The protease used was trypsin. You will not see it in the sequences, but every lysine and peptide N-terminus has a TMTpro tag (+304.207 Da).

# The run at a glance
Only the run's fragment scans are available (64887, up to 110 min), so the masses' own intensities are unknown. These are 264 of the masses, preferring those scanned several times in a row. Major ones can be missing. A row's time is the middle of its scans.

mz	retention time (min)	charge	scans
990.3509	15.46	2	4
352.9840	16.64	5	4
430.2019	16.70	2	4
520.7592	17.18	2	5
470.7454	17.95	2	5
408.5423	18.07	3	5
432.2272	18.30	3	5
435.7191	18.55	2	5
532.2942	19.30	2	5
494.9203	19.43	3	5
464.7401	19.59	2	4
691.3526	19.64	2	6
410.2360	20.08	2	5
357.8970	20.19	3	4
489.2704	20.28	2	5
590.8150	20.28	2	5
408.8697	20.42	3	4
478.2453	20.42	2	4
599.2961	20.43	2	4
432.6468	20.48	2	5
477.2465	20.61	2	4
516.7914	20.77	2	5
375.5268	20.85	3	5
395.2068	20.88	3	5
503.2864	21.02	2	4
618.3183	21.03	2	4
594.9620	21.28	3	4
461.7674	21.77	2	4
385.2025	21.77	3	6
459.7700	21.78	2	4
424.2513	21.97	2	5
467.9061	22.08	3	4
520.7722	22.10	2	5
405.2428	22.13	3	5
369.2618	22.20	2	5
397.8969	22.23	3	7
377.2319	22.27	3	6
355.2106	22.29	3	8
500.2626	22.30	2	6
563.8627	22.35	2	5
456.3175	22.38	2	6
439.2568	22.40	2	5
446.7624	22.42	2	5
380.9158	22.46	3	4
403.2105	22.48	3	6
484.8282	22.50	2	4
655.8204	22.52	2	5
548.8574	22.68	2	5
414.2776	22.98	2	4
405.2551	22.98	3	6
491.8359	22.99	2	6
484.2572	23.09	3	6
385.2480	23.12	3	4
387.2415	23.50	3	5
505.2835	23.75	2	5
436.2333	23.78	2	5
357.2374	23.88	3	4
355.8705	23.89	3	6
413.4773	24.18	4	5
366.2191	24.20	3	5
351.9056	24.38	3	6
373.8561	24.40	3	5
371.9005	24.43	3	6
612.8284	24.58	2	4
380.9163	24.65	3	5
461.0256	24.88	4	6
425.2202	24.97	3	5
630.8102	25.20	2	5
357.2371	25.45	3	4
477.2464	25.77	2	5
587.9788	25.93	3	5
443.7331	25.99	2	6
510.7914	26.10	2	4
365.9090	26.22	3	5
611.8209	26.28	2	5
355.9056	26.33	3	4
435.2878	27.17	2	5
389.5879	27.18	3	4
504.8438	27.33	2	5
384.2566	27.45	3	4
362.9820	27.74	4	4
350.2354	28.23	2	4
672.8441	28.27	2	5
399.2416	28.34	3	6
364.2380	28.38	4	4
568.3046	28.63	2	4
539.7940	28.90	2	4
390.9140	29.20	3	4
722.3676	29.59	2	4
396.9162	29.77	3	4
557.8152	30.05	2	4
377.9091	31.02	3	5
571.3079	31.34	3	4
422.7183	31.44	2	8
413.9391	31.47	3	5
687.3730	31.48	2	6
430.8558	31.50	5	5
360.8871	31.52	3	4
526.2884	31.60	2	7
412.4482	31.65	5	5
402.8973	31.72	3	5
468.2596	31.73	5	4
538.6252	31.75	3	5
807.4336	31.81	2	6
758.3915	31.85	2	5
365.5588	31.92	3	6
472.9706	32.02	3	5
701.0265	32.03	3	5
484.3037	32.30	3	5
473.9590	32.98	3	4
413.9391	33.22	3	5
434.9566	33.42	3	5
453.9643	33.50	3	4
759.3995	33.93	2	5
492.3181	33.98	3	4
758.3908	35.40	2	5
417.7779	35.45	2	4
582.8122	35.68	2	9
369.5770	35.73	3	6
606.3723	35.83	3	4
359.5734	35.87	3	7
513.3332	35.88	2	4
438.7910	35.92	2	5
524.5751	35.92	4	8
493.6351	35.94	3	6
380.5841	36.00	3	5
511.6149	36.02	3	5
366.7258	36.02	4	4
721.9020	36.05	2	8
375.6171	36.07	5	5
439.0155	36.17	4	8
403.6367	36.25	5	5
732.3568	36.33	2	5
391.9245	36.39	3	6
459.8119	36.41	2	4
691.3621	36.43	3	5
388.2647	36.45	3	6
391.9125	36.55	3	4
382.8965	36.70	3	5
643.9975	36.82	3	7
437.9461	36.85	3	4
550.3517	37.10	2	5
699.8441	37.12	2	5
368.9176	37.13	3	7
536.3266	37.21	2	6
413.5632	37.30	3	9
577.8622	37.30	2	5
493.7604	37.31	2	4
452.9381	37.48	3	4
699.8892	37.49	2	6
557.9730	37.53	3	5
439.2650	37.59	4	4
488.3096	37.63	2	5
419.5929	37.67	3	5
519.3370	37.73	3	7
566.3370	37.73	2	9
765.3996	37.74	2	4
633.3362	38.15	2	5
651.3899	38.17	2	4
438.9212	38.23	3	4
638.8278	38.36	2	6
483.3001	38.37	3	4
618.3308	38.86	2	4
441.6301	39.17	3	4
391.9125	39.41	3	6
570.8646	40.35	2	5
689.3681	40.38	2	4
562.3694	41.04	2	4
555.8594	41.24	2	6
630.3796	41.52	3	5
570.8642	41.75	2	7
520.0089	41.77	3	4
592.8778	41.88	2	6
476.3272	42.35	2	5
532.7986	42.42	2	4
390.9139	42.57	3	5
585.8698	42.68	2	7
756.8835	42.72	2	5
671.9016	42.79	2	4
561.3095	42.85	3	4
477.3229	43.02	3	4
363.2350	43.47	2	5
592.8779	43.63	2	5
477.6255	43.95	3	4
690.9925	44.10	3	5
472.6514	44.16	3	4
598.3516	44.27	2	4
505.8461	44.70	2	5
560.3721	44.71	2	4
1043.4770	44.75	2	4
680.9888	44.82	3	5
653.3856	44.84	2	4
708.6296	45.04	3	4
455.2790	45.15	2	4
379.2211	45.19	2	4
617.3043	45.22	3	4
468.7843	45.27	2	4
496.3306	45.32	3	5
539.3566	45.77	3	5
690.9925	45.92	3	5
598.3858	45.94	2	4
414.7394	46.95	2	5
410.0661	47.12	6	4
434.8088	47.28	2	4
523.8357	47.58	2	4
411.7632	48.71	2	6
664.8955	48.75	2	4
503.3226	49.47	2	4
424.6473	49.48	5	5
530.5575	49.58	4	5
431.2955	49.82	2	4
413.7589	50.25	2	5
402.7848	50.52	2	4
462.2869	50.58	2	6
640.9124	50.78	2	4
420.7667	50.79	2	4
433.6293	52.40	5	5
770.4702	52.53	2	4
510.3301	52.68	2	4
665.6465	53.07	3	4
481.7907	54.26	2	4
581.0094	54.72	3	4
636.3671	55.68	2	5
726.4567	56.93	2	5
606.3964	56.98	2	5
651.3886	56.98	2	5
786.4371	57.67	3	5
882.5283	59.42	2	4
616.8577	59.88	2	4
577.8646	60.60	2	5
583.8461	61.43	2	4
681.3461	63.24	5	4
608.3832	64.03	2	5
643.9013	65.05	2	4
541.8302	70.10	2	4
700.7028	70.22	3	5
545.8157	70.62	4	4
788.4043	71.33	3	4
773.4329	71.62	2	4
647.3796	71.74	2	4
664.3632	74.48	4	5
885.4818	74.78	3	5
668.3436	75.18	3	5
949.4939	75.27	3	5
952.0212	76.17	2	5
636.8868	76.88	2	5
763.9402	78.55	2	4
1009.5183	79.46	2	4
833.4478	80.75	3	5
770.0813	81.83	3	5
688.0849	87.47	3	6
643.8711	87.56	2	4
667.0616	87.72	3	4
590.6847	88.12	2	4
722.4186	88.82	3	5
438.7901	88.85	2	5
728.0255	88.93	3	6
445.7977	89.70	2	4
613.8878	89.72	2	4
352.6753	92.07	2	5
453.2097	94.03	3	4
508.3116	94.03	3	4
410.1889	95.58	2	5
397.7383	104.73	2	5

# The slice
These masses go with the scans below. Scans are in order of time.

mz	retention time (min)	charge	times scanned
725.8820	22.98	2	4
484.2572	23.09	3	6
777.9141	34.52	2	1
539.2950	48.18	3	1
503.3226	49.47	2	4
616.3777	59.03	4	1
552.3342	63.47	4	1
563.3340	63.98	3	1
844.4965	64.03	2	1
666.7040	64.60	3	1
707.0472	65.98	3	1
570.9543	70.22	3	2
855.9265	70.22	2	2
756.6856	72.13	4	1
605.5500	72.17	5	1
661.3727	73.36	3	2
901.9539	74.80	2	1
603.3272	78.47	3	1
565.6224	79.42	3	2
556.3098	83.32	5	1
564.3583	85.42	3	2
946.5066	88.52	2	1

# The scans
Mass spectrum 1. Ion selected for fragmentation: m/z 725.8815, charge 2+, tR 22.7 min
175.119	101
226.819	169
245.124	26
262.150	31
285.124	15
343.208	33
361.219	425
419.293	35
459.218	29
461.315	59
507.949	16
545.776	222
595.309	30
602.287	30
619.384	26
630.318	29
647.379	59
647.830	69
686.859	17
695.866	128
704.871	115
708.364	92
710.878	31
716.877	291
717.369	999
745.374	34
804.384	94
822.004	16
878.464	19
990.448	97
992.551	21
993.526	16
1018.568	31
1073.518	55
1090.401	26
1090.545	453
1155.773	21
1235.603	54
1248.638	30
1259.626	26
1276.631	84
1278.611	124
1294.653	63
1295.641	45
Possible peptides:
  RGESSGPDVSR	99%
Fragment ions:
prec-NH3^2	717.369
b8	1090.545
y3	361.219
prec-H2O^2	716.877
b8^2	545.776
y1	175.119
y10	990.448
y8	804.384
b3	647.379
b1	461.315
b8-NH3	1073.518
y3-H2O	343.208
y2	262.150
b9^2	595.309
y6	630.318
y4-NH3	459.218
a3	619.384
b10-NH3	1259.626
y2-NH3	245.124
b6	878.464

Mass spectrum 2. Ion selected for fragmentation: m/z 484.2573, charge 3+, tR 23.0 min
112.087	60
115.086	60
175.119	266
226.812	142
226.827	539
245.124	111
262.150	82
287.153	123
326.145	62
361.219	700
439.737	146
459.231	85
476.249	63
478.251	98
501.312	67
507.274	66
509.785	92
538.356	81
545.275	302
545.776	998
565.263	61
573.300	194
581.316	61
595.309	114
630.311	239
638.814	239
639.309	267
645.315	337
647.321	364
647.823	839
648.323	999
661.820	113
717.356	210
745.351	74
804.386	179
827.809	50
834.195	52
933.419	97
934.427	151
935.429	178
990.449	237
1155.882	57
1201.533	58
Same neutral mass as scan 1, in a different charge state and at about the same time. The peaks in common include that scan's b8^2, b9^2, y1, y2, y3, y8 and y10.
Possible peptides:
  RGESSGPDVSR	99%
Fragment ions:
b8^2	545.776
y3	361.219
y1	175.119
y10	990.449
y7	717.356
y5	573.300
y8	804.386
b6^2	439.737
y5^2	287.153
b9^2	595.309
y2-NH3	245.124
prec-H2O^3	478.251
y9	933.419
y2	262.150
b2-NH3	501.312
y4	476.249
imm(R-NH3)	112.087

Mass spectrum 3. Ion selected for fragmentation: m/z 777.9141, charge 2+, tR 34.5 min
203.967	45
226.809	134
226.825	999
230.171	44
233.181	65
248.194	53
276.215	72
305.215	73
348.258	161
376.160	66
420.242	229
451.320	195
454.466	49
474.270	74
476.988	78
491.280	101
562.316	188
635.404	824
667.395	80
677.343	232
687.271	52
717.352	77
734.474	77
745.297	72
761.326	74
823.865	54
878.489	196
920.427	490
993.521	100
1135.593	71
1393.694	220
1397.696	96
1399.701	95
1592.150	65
Possible peptides:
  DAAN(deam)GADPSK	99%
Fragment ions:
y3	635.404
b7	920.427
b4	677.343
b1	420.242
y6	878.489
y1	451.320
b3	562.316
b2	491.280
y7	993.521
intact tag	305.215
y9	1135.593

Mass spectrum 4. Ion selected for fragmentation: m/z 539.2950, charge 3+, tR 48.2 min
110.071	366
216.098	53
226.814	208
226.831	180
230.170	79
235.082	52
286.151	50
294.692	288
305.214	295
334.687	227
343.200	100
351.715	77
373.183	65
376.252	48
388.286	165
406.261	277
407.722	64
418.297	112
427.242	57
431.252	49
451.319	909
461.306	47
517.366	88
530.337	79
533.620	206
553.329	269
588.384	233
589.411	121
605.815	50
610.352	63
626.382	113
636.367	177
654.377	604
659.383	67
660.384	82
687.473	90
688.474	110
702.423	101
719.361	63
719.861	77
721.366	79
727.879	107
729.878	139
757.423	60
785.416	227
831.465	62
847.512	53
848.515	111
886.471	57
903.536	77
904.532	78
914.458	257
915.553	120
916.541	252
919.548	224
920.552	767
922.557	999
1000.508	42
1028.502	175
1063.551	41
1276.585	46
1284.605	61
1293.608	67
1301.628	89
Possible peptides:
  TFTMENHK	99%
Fragment ions:
y1	451.319
b3	654.377
imm(H)	110.071
intact tag	305.214
y2^2	294.692
b1	406.261
b2	553.329
b5	914.458
y2	588.384
b4	785.416
prec-NH3^3	533.620
b3-H2O	636.367
b6	1028.502
a3	626.382
y3	702.423
y3-NH3^2	343.200
y3^2	351.715
y4-NH3^2	407.722
y4	831.465
a4	757.423
a5	886.471
y7^2	605.815
a6	1000.508
y6	1063.551

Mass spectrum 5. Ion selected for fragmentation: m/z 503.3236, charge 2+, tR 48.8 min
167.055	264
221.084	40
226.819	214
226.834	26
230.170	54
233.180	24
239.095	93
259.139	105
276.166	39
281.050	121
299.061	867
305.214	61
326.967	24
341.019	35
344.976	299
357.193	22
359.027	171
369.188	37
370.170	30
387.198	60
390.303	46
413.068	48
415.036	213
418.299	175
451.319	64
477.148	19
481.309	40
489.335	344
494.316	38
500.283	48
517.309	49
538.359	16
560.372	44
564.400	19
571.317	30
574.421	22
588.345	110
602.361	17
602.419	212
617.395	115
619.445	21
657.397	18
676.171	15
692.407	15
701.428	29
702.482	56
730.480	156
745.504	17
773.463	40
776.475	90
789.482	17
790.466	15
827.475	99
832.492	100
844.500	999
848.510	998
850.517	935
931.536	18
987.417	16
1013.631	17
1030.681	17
Possible peptides:
  LAAGITR	85%
  LAAGLTR	15%
Fragment ions (top candidate):
b2	489.335
b1	418.299
b5	730.480
b4	617.395
y6	588.345
y2-NH3	259.139
intact tag	305.214
a5	702.482
y5	517.309
y5-NH3	500.283
a1	390.303
b3	560.372
y2	276.166
prec-H2O^2	494.316
y6-NH3	571.317

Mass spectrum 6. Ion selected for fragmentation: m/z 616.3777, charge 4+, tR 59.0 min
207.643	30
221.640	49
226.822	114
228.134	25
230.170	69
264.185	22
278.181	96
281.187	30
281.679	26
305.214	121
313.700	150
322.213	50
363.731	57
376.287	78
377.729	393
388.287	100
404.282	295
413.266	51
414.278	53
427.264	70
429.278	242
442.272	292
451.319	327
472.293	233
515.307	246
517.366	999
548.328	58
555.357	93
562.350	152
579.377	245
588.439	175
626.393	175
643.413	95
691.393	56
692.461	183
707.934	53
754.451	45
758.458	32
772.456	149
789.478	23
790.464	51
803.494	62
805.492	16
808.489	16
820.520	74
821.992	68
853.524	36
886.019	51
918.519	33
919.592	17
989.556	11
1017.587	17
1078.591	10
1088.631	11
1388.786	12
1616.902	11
Possible peptides:
  HLAQVKEEVQLQK	99%
Fragment ions:
b4^2	377.729
y1	451.319
b1	442.272
b8^3	515.307
y2	579.377
b6^3	429.278
b7^3	472.293
y3	692.461
b3	626.393
y2-NH3	562.350
b3^2	313.700
b8^2	772.456
intact tag	305.214
b2^2	278.181
b6^2	643.413
b2	555.357
y4	820.520
b5^2	427.264
b9^2	821.992
y4-NH3	803.494
b9^3	548.328
int(KEE)	691.393
a1	414.278
b7^2	707.934
int(VKEE)	790.464
b10^2	886.019
b1^2	221.640
b4	754.451
b5	853.524
y2-NH3^2	281.679
int(QV)	228.134
int(QVKE)	789.478
y5	919.592
y8^2	805.492

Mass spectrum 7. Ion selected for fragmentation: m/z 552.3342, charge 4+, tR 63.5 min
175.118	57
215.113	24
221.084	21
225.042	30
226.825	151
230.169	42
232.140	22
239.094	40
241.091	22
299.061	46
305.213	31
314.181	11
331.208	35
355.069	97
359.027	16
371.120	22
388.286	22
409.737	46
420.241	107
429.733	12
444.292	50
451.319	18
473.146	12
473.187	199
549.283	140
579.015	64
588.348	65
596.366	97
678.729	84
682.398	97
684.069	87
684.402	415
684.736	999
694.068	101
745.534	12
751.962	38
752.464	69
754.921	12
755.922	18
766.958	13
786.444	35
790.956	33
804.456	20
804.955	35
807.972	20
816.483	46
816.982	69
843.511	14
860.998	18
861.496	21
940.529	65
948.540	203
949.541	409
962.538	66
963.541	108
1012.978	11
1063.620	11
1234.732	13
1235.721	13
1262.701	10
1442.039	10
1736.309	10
Possible peptides:
  DELRGLKENVIVGR	99%
Fragment ions:
b2	549.283
b1	420.241
y13^3	596.366
b10^3	588.348
y1	175.118
y4	444.292
b4^2	409.737
y3	331.208
y7	786.444
intact tag	305.213
y2-NH3	215.113
y2	232.140
b5-NH3^2	429.733
y3-NH3	314.181

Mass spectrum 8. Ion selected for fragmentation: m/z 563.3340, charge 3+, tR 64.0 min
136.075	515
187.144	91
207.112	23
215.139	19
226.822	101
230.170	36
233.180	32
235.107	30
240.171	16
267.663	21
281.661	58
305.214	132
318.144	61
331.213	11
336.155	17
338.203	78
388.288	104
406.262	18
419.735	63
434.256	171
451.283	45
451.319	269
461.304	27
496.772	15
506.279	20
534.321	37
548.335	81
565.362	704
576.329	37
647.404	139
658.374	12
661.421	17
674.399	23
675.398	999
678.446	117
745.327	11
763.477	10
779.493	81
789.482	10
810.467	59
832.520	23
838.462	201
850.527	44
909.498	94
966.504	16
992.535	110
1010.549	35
Possible peptides:
  EQLYATLNK	99%
Fragment ions:
b3	675.398
y2	565.362
imm(Y)	136.075
y1	451.319
b4	838.462
b1	434.256
a3	647.404
intact tag	305.214
y3	678.446
b6-H2O	992.535
b5	909.498
int(TL-CO)	187.144
y2-NH3	548.335
y4	779.493
int(YAT-H2O)	318.144
a4	810.467
y5	850.527
a2	534.321
b6	1010.549
int(YA)	235.107
y5-H2O	832.520
int(YA-CO)	207.112
int(TL)	215.139
a1	406.262
int(YAT)	336.155
y3-NH3	661.421
b3-NH3	658.374
y3-NH3^2	331.213

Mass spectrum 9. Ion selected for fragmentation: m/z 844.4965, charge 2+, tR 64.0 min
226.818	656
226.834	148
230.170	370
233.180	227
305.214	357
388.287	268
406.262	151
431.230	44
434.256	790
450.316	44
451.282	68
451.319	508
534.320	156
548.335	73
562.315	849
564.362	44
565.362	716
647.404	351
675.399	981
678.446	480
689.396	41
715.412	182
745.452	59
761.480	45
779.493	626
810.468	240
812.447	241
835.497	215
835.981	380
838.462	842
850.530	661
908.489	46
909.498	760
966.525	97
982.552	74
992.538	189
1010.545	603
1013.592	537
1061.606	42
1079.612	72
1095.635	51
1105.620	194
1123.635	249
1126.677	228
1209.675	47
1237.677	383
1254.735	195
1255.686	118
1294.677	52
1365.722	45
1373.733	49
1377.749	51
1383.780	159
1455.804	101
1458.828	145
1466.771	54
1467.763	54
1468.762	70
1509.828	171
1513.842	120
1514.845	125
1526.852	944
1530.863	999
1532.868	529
Same neutral mass as scan 8, at another charge and at about the same time. The peaks in common include scan 8's b4, b5, b6, y1, y2, y3, y4 and y5.
Possible peptides:
  EQLYATLNK	99%
Fragment ions:
b3	675.399
b2	562.315
b4	838.462
b1	434.256
b5	909.498
y2	565.362
y5	850.530
y4	779.493
b6	1010.545
y6	1013.592
y1	451.319
y3	678.446
b8	1237.677
prec-NH3^2	835.981
intact tag	305.214
a3	647.404
b7	1123.635
a4	810.468
y7	1126.677
prec-H2O^2	835.497
y8	1254.735
b7-H2O	1105.620
b6-H2O	992.538
a2	534.320
a1	406.262
a6	982.552
y2-NH3	548.335
a7	1095.635
a8	1209.675
y4-H2O	761.480

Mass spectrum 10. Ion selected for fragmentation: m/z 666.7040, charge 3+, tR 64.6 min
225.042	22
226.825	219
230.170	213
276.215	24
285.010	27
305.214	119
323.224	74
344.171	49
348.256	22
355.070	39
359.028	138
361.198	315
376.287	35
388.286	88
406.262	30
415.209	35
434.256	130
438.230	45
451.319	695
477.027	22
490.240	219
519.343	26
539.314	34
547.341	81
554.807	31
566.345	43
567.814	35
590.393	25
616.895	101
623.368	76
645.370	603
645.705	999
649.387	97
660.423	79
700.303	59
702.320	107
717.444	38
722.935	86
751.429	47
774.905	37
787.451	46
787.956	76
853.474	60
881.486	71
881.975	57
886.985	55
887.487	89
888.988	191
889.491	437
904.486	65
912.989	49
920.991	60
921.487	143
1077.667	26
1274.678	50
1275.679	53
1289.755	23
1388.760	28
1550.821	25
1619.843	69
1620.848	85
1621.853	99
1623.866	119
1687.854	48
Possible peptides:
  ELLGM(ox)KPDEWR	99%
Fragment ions:
prec-CH4SO^3 isotope	645.705
prec-CH4SO^3	645.370
y2	361.198
y3	490.240
b1	434.256
intact tag	305.214
y5	702.320
b2	547.341
b3	660.423
y8-CH4SO isotope	1275.679
y8-CH4SO	1274.678
y2-NH3	344.171
b4	717.444
y6^2	567.814
a1	406.262
a2	519.343

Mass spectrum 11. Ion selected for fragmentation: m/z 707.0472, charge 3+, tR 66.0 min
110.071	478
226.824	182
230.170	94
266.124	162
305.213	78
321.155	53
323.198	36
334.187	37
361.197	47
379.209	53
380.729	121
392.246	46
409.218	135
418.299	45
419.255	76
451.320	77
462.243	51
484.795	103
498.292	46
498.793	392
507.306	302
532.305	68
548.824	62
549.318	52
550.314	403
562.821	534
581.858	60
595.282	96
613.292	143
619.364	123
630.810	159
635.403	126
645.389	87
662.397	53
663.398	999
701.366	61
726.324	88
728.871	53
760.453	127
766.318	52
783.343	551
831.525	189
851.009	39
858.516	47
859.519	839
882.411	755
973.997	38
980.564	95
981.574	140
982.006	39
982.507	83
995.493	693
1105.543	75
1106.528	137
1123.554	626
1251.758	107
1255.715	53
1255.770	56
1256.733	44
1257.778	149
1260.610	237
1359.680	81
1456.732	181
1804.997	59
Possible peptides:
  SGTLPVHQIVGMGEAYR	99%
Fragment ions:
b4	663.398
b6	859.519
y8	882.411
y9	995.493
y10	1123.554
y7	783.343
b8^2	562.821
imm(H)	110.071
b3	550.314
b7^2	498.793
y11	1260.610
a6	831.525
y13	1456.732
int(HQ)	266.124
y11^2	630.810
y10-NH3	1106.528
y3	409.218
b5	760.453
a4	635.403
b9^2	619.364
y5	595.282
y6	726.324
b4-H2O	645.389
y12	1359.680
intact tag	305.213
y10-H2O	1105.543
b3-H2O	532.305
prec-NH3^3	701.366
y2-NH3	321.155
y13^2	728.871
int(HQI)	379.209
y7-NH3	766.318
int(PVHQ)	462.243
b1	392.246
int(PVH)	334.187

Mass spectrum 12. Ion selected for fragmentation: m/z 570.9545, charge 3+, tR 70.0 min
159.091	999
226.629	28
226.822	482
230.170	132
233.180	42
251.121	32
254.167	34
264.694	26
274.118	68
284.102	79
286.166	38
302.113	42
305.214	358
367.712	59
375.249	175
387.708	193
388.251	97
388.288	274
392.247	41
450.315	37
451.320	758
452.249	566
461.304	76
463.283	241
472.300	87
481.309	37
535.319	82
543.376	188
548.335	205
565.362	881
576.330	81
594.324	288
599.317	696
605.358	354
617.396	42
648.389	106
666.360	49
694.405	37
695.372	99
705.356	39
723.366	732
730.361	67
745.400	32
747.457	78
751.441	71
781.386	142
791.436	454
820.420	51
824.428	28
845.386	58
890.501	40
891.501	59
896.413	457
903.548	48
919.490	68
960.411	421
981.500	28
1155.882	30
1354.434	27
Possible peptides:
  M(ox)FMDDWNK	99%
Fragment ions:
imm(W)	159.091
y2	565.362
y1	451.320
b2	599.317
b1	452.249
b5-CH4SO	896.413
b5	960.411
intact tag	305.214
y2-NH3	548.335
b4-CH4SO	781.386
b2-CH4SO	535.319
y3	751.441
int(DW-CO)	274.118
b3	730.361
y3-NH3^2	367.712
b4	845.386
b3-CH4SO	666.360
int(DW)	302.113
y5	981.500

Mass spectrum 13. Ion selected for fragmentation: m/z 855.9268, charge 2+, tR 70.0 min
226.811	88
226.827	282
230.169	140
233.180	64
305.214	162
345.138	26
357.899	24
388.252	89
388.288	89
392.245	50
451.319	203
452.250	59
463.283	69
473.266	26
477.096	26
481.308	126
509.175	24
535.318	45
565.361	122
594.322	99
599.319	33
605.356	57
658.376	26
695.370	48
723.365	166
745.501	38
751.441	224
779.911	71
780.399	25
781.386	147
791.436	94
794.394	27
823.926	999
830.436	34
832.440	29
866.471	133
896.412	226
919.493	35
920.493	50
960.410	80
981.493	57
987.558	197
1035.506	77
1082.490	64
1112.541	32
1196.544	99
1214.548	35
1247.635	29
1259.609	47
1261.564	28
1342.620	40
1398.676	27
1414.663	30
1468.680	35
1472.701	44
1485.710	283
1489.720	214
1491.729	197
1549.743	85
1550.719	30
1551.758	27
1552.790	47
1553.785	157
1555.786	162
The same neutral mass as scan 12, at another charge and at about the same time. Shared peaks include that scan's b1, b2, b5, y1, y2, y3 and y5.
Possible peptides:
  M(ox)FMDDWNK	99%
Fragment ions:
prec-CH4SO^2	823.926
b5-CH4SO	896.412
y3	751.441
y1	451.319
intact tag	305.214
b4-CH4SO	781.386
y4	866.471
y2	565.361
b7-CH4SO	1196.544
b5	960.410
b6-CH4SO	1082.490
b1	452.250
y5	981.493
y7	1259.609
b2-CH4SO	535.318
b2	599.319
y6	1112.541

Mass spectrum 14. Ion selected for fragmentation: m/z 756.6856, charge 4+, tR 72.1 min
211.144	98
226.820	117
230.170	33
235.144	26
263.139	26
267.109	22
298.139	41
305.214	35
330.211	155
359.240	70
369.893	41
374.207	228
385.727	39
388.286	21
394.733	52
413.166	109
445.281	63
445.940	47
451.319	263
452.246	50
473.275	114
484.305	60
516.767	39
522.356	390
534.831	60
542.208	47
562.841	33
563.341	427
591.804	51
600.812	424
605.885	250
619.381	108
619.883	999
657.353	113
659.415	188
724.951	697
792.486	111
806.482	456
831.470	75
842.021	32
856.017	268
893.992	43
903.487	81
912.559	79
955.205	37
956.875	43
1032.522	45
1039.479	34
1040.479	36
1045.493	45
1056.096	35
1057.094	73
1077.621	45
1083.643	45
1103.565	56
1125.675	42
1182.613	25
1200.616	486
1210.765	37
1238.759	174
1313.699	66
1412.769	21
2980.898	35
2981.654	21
Possible peptides:
  TKETGIPLYVLPAEDEHAK	99%
Fragment ions:
b6^2	619.883
b8^2	724.951
y8	1200.616
b9^2	806.482
b5^2	563.341
y8^2	600.812
y2	522.356
b10^2	856.017
y1	451.319
int(PLY)	374.207
y3	659.415
b6	1238.759
y3^2	330.211
int(PLYV)	473.275
y9^2	657.353
int(PAED)	413.166
int(IP)	211.144
y5	903.487
b11^2	912.559
y9	1313.699
b4^2	534.831
b3^2	484.305
y7	1103.565
y4^2	394.733
y8-H2O^2	591.804
y5^2	452.246
int(PAEDE)	542.208
y6	1032.522
b5	1125.675
int(PAE)	298.139
y6^2	516.767
y4-H2O^2	385.727
a6	1210.765
intact tag	305.214
int(YV)	263.139
int(YV-CO)	235.144
y8-H2O	1182.613
int(EH)	267.109
y10	1412.769

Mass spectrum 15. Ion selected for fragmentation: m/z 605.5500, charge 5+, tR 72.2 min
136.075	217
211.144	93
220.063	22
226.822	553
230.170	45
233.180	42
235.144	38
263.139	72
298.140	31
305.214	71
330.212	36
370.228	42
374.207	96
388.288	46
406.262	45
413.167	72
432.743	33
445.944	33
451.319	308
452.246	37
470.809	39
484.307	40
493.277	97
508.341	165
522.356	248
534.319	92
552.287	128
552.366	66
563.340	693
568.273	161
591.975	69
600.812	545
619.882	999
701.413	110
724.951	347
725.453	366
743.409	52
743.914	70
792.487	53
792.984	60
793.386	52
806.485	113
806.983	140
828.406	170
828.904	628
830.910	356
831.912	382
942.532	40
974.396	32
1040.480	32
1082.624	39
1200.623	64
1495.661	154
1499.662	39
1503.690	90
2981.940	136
The same neutral mass as scan 14, at another charge and at about the same time. Shared peaks include that scan's b8^2, b9^2, y1, y2, y3^2, y5^2, y8 and y8^2.
Possible peptides:
  TKETGIPLYVLPAEDEHAK	99%
Fragment ions:
b6^2	619.882
b5^2	563.340
y8^2	600.812
b8^2 isotope	725.453
b8^2	724.951
y1	451.319
y2	522.356
imm(Y)	136.075
b9^2 isotope	806.983
y7^2	552.287
b9^2	806.485
int(PLY)	374.207
int(IP)	211.144
int(PAED)	413.167
int(YV)	263.139
intact tag	305.214
y8	1200.623
b1	406.262
b3^2	484.307
int(YV-CO)	235.144
y5^2	452.246
y3^2	330.212
int(PAE)	298.140

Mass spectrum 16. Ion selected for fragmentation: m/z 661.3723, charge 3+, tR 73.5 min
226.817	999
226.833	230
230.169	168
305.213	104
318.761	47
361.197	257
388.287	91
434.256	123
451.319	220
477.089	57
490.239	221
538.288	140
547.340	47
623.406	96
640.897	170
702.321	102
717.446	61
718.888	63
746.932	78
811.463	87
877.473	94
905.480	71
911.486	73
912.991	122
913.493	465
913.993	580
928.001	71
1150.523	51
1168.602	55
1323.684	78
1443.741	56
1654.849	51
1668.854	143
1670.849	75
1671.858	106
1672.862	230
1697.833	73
Against scan 10, this peptide measures about 16.00 Da lighter. Recurring here: scan 10's b1, b2, b4, y2, y3 and y5.
Possible peptides:
  ELLGMKPDEWR	99%
Fragment ions:
y2	361.197
y3	490.239
b6^2	640.897
b1	434.256
intact tag	305.213
y5	702.321
b9^2	811.463
b8^2	746.932
b4	717.446
b2	547.340

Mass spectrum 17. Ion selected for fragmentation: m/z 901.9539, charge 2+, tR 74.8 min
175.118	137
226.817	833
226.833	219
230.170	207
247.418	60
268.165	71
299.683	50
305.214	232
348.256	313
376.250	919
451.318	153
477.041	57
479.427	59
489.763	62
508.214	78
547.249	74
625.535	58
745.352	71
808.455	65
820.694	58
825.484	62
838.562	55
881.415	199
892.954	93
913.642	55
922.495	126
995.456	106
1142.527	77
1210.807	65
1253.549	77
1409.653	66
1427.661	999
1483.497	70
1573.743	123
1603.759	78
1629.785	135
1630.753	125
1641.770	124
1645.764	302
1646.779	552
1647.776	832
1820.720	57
Possible peptides:
  APSTFNPLYSMDR	80%
Fragment ions:
y12	1427.661
b1	376.250
a1	348.256
intact tag	305.214
y7	881.415
y1	175.118
b6	922.495
y8	995.456
prec-H2O^2	892.954
y4	508.214
y9	1142.527
int(PSTFN)	547.249
y12-H2O	1409.653
b5	808.455

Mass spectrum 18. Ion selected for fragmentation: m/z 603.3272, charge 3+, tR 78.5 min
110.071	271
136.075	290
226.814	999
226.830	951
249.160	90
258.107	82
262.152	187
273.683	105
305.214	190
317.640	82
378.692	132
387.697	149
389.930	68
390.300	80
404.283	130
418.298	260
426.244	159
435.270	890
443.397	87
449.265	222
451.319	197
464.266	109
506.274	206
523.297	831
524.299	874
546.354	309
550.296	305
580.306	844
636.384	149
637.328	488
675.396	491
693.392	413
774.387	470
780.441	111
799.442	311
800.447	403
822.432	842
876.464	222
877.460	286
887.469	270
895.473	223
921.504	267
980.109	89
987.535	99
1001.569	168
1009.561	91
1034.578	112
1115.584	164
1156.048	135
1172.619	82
Possible peptides:
  GSMIEVLHSN(deam)FIR	99%
Fragment ions:
y3	435.270
b3	580.306
b5	822.432
y5	637.328
y6	774.387
b4	693.392
y4	550.296
imm(H)	110.071
y7	887.469
b6	921.504
b2	449.265
intact tag	305.214
y9	1115.584
y6^2	387.697
y6-H2O^2	378.692
b7	1034.578

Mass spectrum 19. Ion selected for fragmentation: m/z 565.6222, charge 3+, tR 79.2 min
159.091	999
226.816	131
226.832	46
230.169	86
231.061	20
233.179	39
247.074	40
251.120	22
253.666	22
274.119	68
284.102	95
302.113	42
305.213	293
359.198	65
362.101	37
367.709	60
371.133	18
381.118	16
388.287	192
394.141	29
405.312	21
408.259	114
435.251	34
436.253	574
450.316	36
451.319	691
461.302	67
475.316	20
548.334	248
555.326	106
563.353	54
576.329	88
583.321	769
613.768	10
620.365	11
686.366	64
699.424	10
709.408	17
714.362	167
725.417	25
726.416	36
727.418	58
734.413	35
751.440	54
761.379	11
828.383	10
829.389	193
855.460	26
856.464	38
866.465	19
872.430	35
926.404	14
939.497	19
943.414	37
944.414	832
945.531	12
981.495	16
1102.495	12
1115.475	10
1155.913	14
Compared with scan 13, this peptide measures about 15.99 Da lighter. Recurring here: scan 13's y1, y3, y4 and y5. Shifted by that mass: scan 13's b1 to 436.253, b2 to 583.321, b5 to 944.414.
Possible peptides:
  MFMDDWNK	99%
Fragment ions:
imm(W)	159.091
b5	944.414
b2	583.321
y1	451.319
b1	436.253
intact tag	305.213
y2-NH3	548.334
b4	829.389
b3	714.362
a1	408.259
a2	555.326
int(DW-CO)	274.119
a3	686.366
y3-NH3^2	367.709
y3	751.440
int(DW)	302.113
int(MD)	247.074
int(MDD)	362.101
y3-NH3	734.413
int(FMD)	394.141
int(DD)	231.061
y4	866.465
y5	981.495
b5-H2O	926.404

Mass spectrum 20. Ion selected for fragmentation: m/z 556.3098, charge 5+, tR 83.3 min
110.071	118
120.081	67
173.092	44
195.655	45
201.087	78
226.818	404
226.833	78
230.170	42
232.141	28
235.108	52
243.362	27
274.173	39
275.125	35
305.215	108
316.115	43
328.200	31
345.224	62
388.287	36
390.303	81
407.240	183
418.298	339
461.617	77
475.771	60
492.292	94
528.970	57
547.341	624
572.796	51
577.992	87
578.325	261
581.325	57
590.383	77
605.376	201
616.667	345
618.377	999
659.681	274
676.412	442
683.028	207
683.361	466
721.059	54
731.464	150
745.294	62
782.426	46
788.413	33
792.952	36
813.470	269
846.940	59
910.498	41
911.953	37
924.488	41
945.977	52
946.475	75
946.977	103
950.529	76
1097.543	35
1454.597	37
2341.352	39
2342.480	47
Possible peptides:
  IEALAEDFSDKHHALFLGR	99%
Fragment ions:
b3	618.377
b2	547.341
y15^3 isotope	683.361
y6	676.412
b1	418.298
y7	813.470
y15^3	683.028
y5	605.376
y7^2	407.240
b4	731.464
imm(H)	110.071
intact tag	305.215
y4	492.292
y12^3	577.992
a1	390.303
int(EA)	201.087
a3	590.383
y9^3	461.617
y8	950.529
imm(F)	120.081
y3	345.224
y8^2	475.771
y11^3	528.970
int(FS)	235.108
int(EA-CO)	173.092
int(AED)	316.115
y11^2	792.952
int(HH)	275.125
y3-NH3	328.200
y2	232.141

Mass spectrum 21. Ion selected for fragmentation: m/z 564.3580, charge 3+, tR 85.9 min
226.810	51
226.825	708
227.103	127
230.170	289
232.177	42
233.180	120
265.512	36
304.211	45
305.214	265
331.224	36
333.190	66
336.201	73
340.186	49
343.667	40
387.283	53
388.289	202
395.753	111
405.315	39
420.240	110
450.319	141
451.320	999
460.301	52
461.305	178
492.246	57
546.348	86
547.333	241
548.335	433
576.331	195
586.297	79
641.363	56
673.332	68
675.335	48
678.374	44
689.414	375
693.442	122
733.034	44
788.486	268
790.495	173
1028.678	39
Possible peptides:
  N(deam)VGLVLPELK	99%
Fragment ions:
y1	451.320
a3	548.335
b4	689.414
b5	788.486
intact tag	305.214
b3	576.331
y4	790.495
int(PE)	227.103
y3	693.442
y4^2	395.753
b1	420.240
int(LPE)	340.186

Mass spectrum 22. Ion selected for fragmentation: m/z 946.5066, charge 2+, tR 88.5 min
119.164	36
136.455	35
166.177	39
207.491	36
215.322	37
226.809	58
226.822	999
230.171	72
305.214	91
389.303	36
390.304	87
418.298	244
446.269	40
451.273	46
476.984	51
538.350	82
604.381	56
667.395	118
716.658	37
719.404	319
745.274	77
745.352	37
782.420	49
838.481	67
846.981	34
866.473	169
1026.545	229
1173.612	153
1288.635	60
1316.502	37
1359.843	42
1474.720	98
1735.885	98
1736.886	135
Possible peptides:
  IWDFPFDESK	99%
Fragment ions:
b3	719.404
b1	418.298
y6	1026.545
b4	866.473
y7	1173.612
y3	667.395
y9	1474.720
intact tag	305.214
a1	390.304
y2	538.350
a4	838.481
y8	1288.635
b2	604.381
y4	782.420

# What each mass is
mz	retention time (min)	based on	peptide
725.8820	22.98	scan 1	RGESSGPDVSR
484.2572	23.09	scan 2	RGESSGPDVSR
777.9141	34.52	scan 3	DAAN(deam)GADPSK
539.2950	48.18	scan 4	TFTMENHK
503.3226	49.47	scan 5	LAAGITR
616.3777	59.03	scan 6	HLAQVKEEVQLQK
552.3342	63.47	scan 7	DELRGLKENVIVGR
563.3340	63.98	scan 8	EQLYATLNK
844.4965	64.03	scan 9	EQLYATLNK
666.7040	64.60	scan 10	ELLGM(ox)KPDEWR
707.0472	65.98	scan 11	SGTLPVHQIVGMGEAYR
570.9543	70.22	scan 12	M(ox)FMDDWNK
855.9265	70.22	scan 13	M(ox)FMDDWNK
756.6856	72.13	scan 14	TKETGIPLYVLPAEDEHAK
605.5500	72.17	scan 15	TKETGIPLYVLPAEDEHAK
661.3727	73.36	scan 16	ELLGMKPDEWR
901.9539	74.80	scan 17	APSTFNPLYSMDR (uncertain)
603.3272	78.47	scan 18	GSMIEVLHSN(deam)FIR
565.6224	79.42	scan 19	MFMDDWNK
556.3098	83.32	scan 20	IEALAEDFSDKHHALFLGR
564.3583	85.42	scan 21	N(deam)VGLVLPELK
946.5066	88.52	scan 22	IWDFPFDESK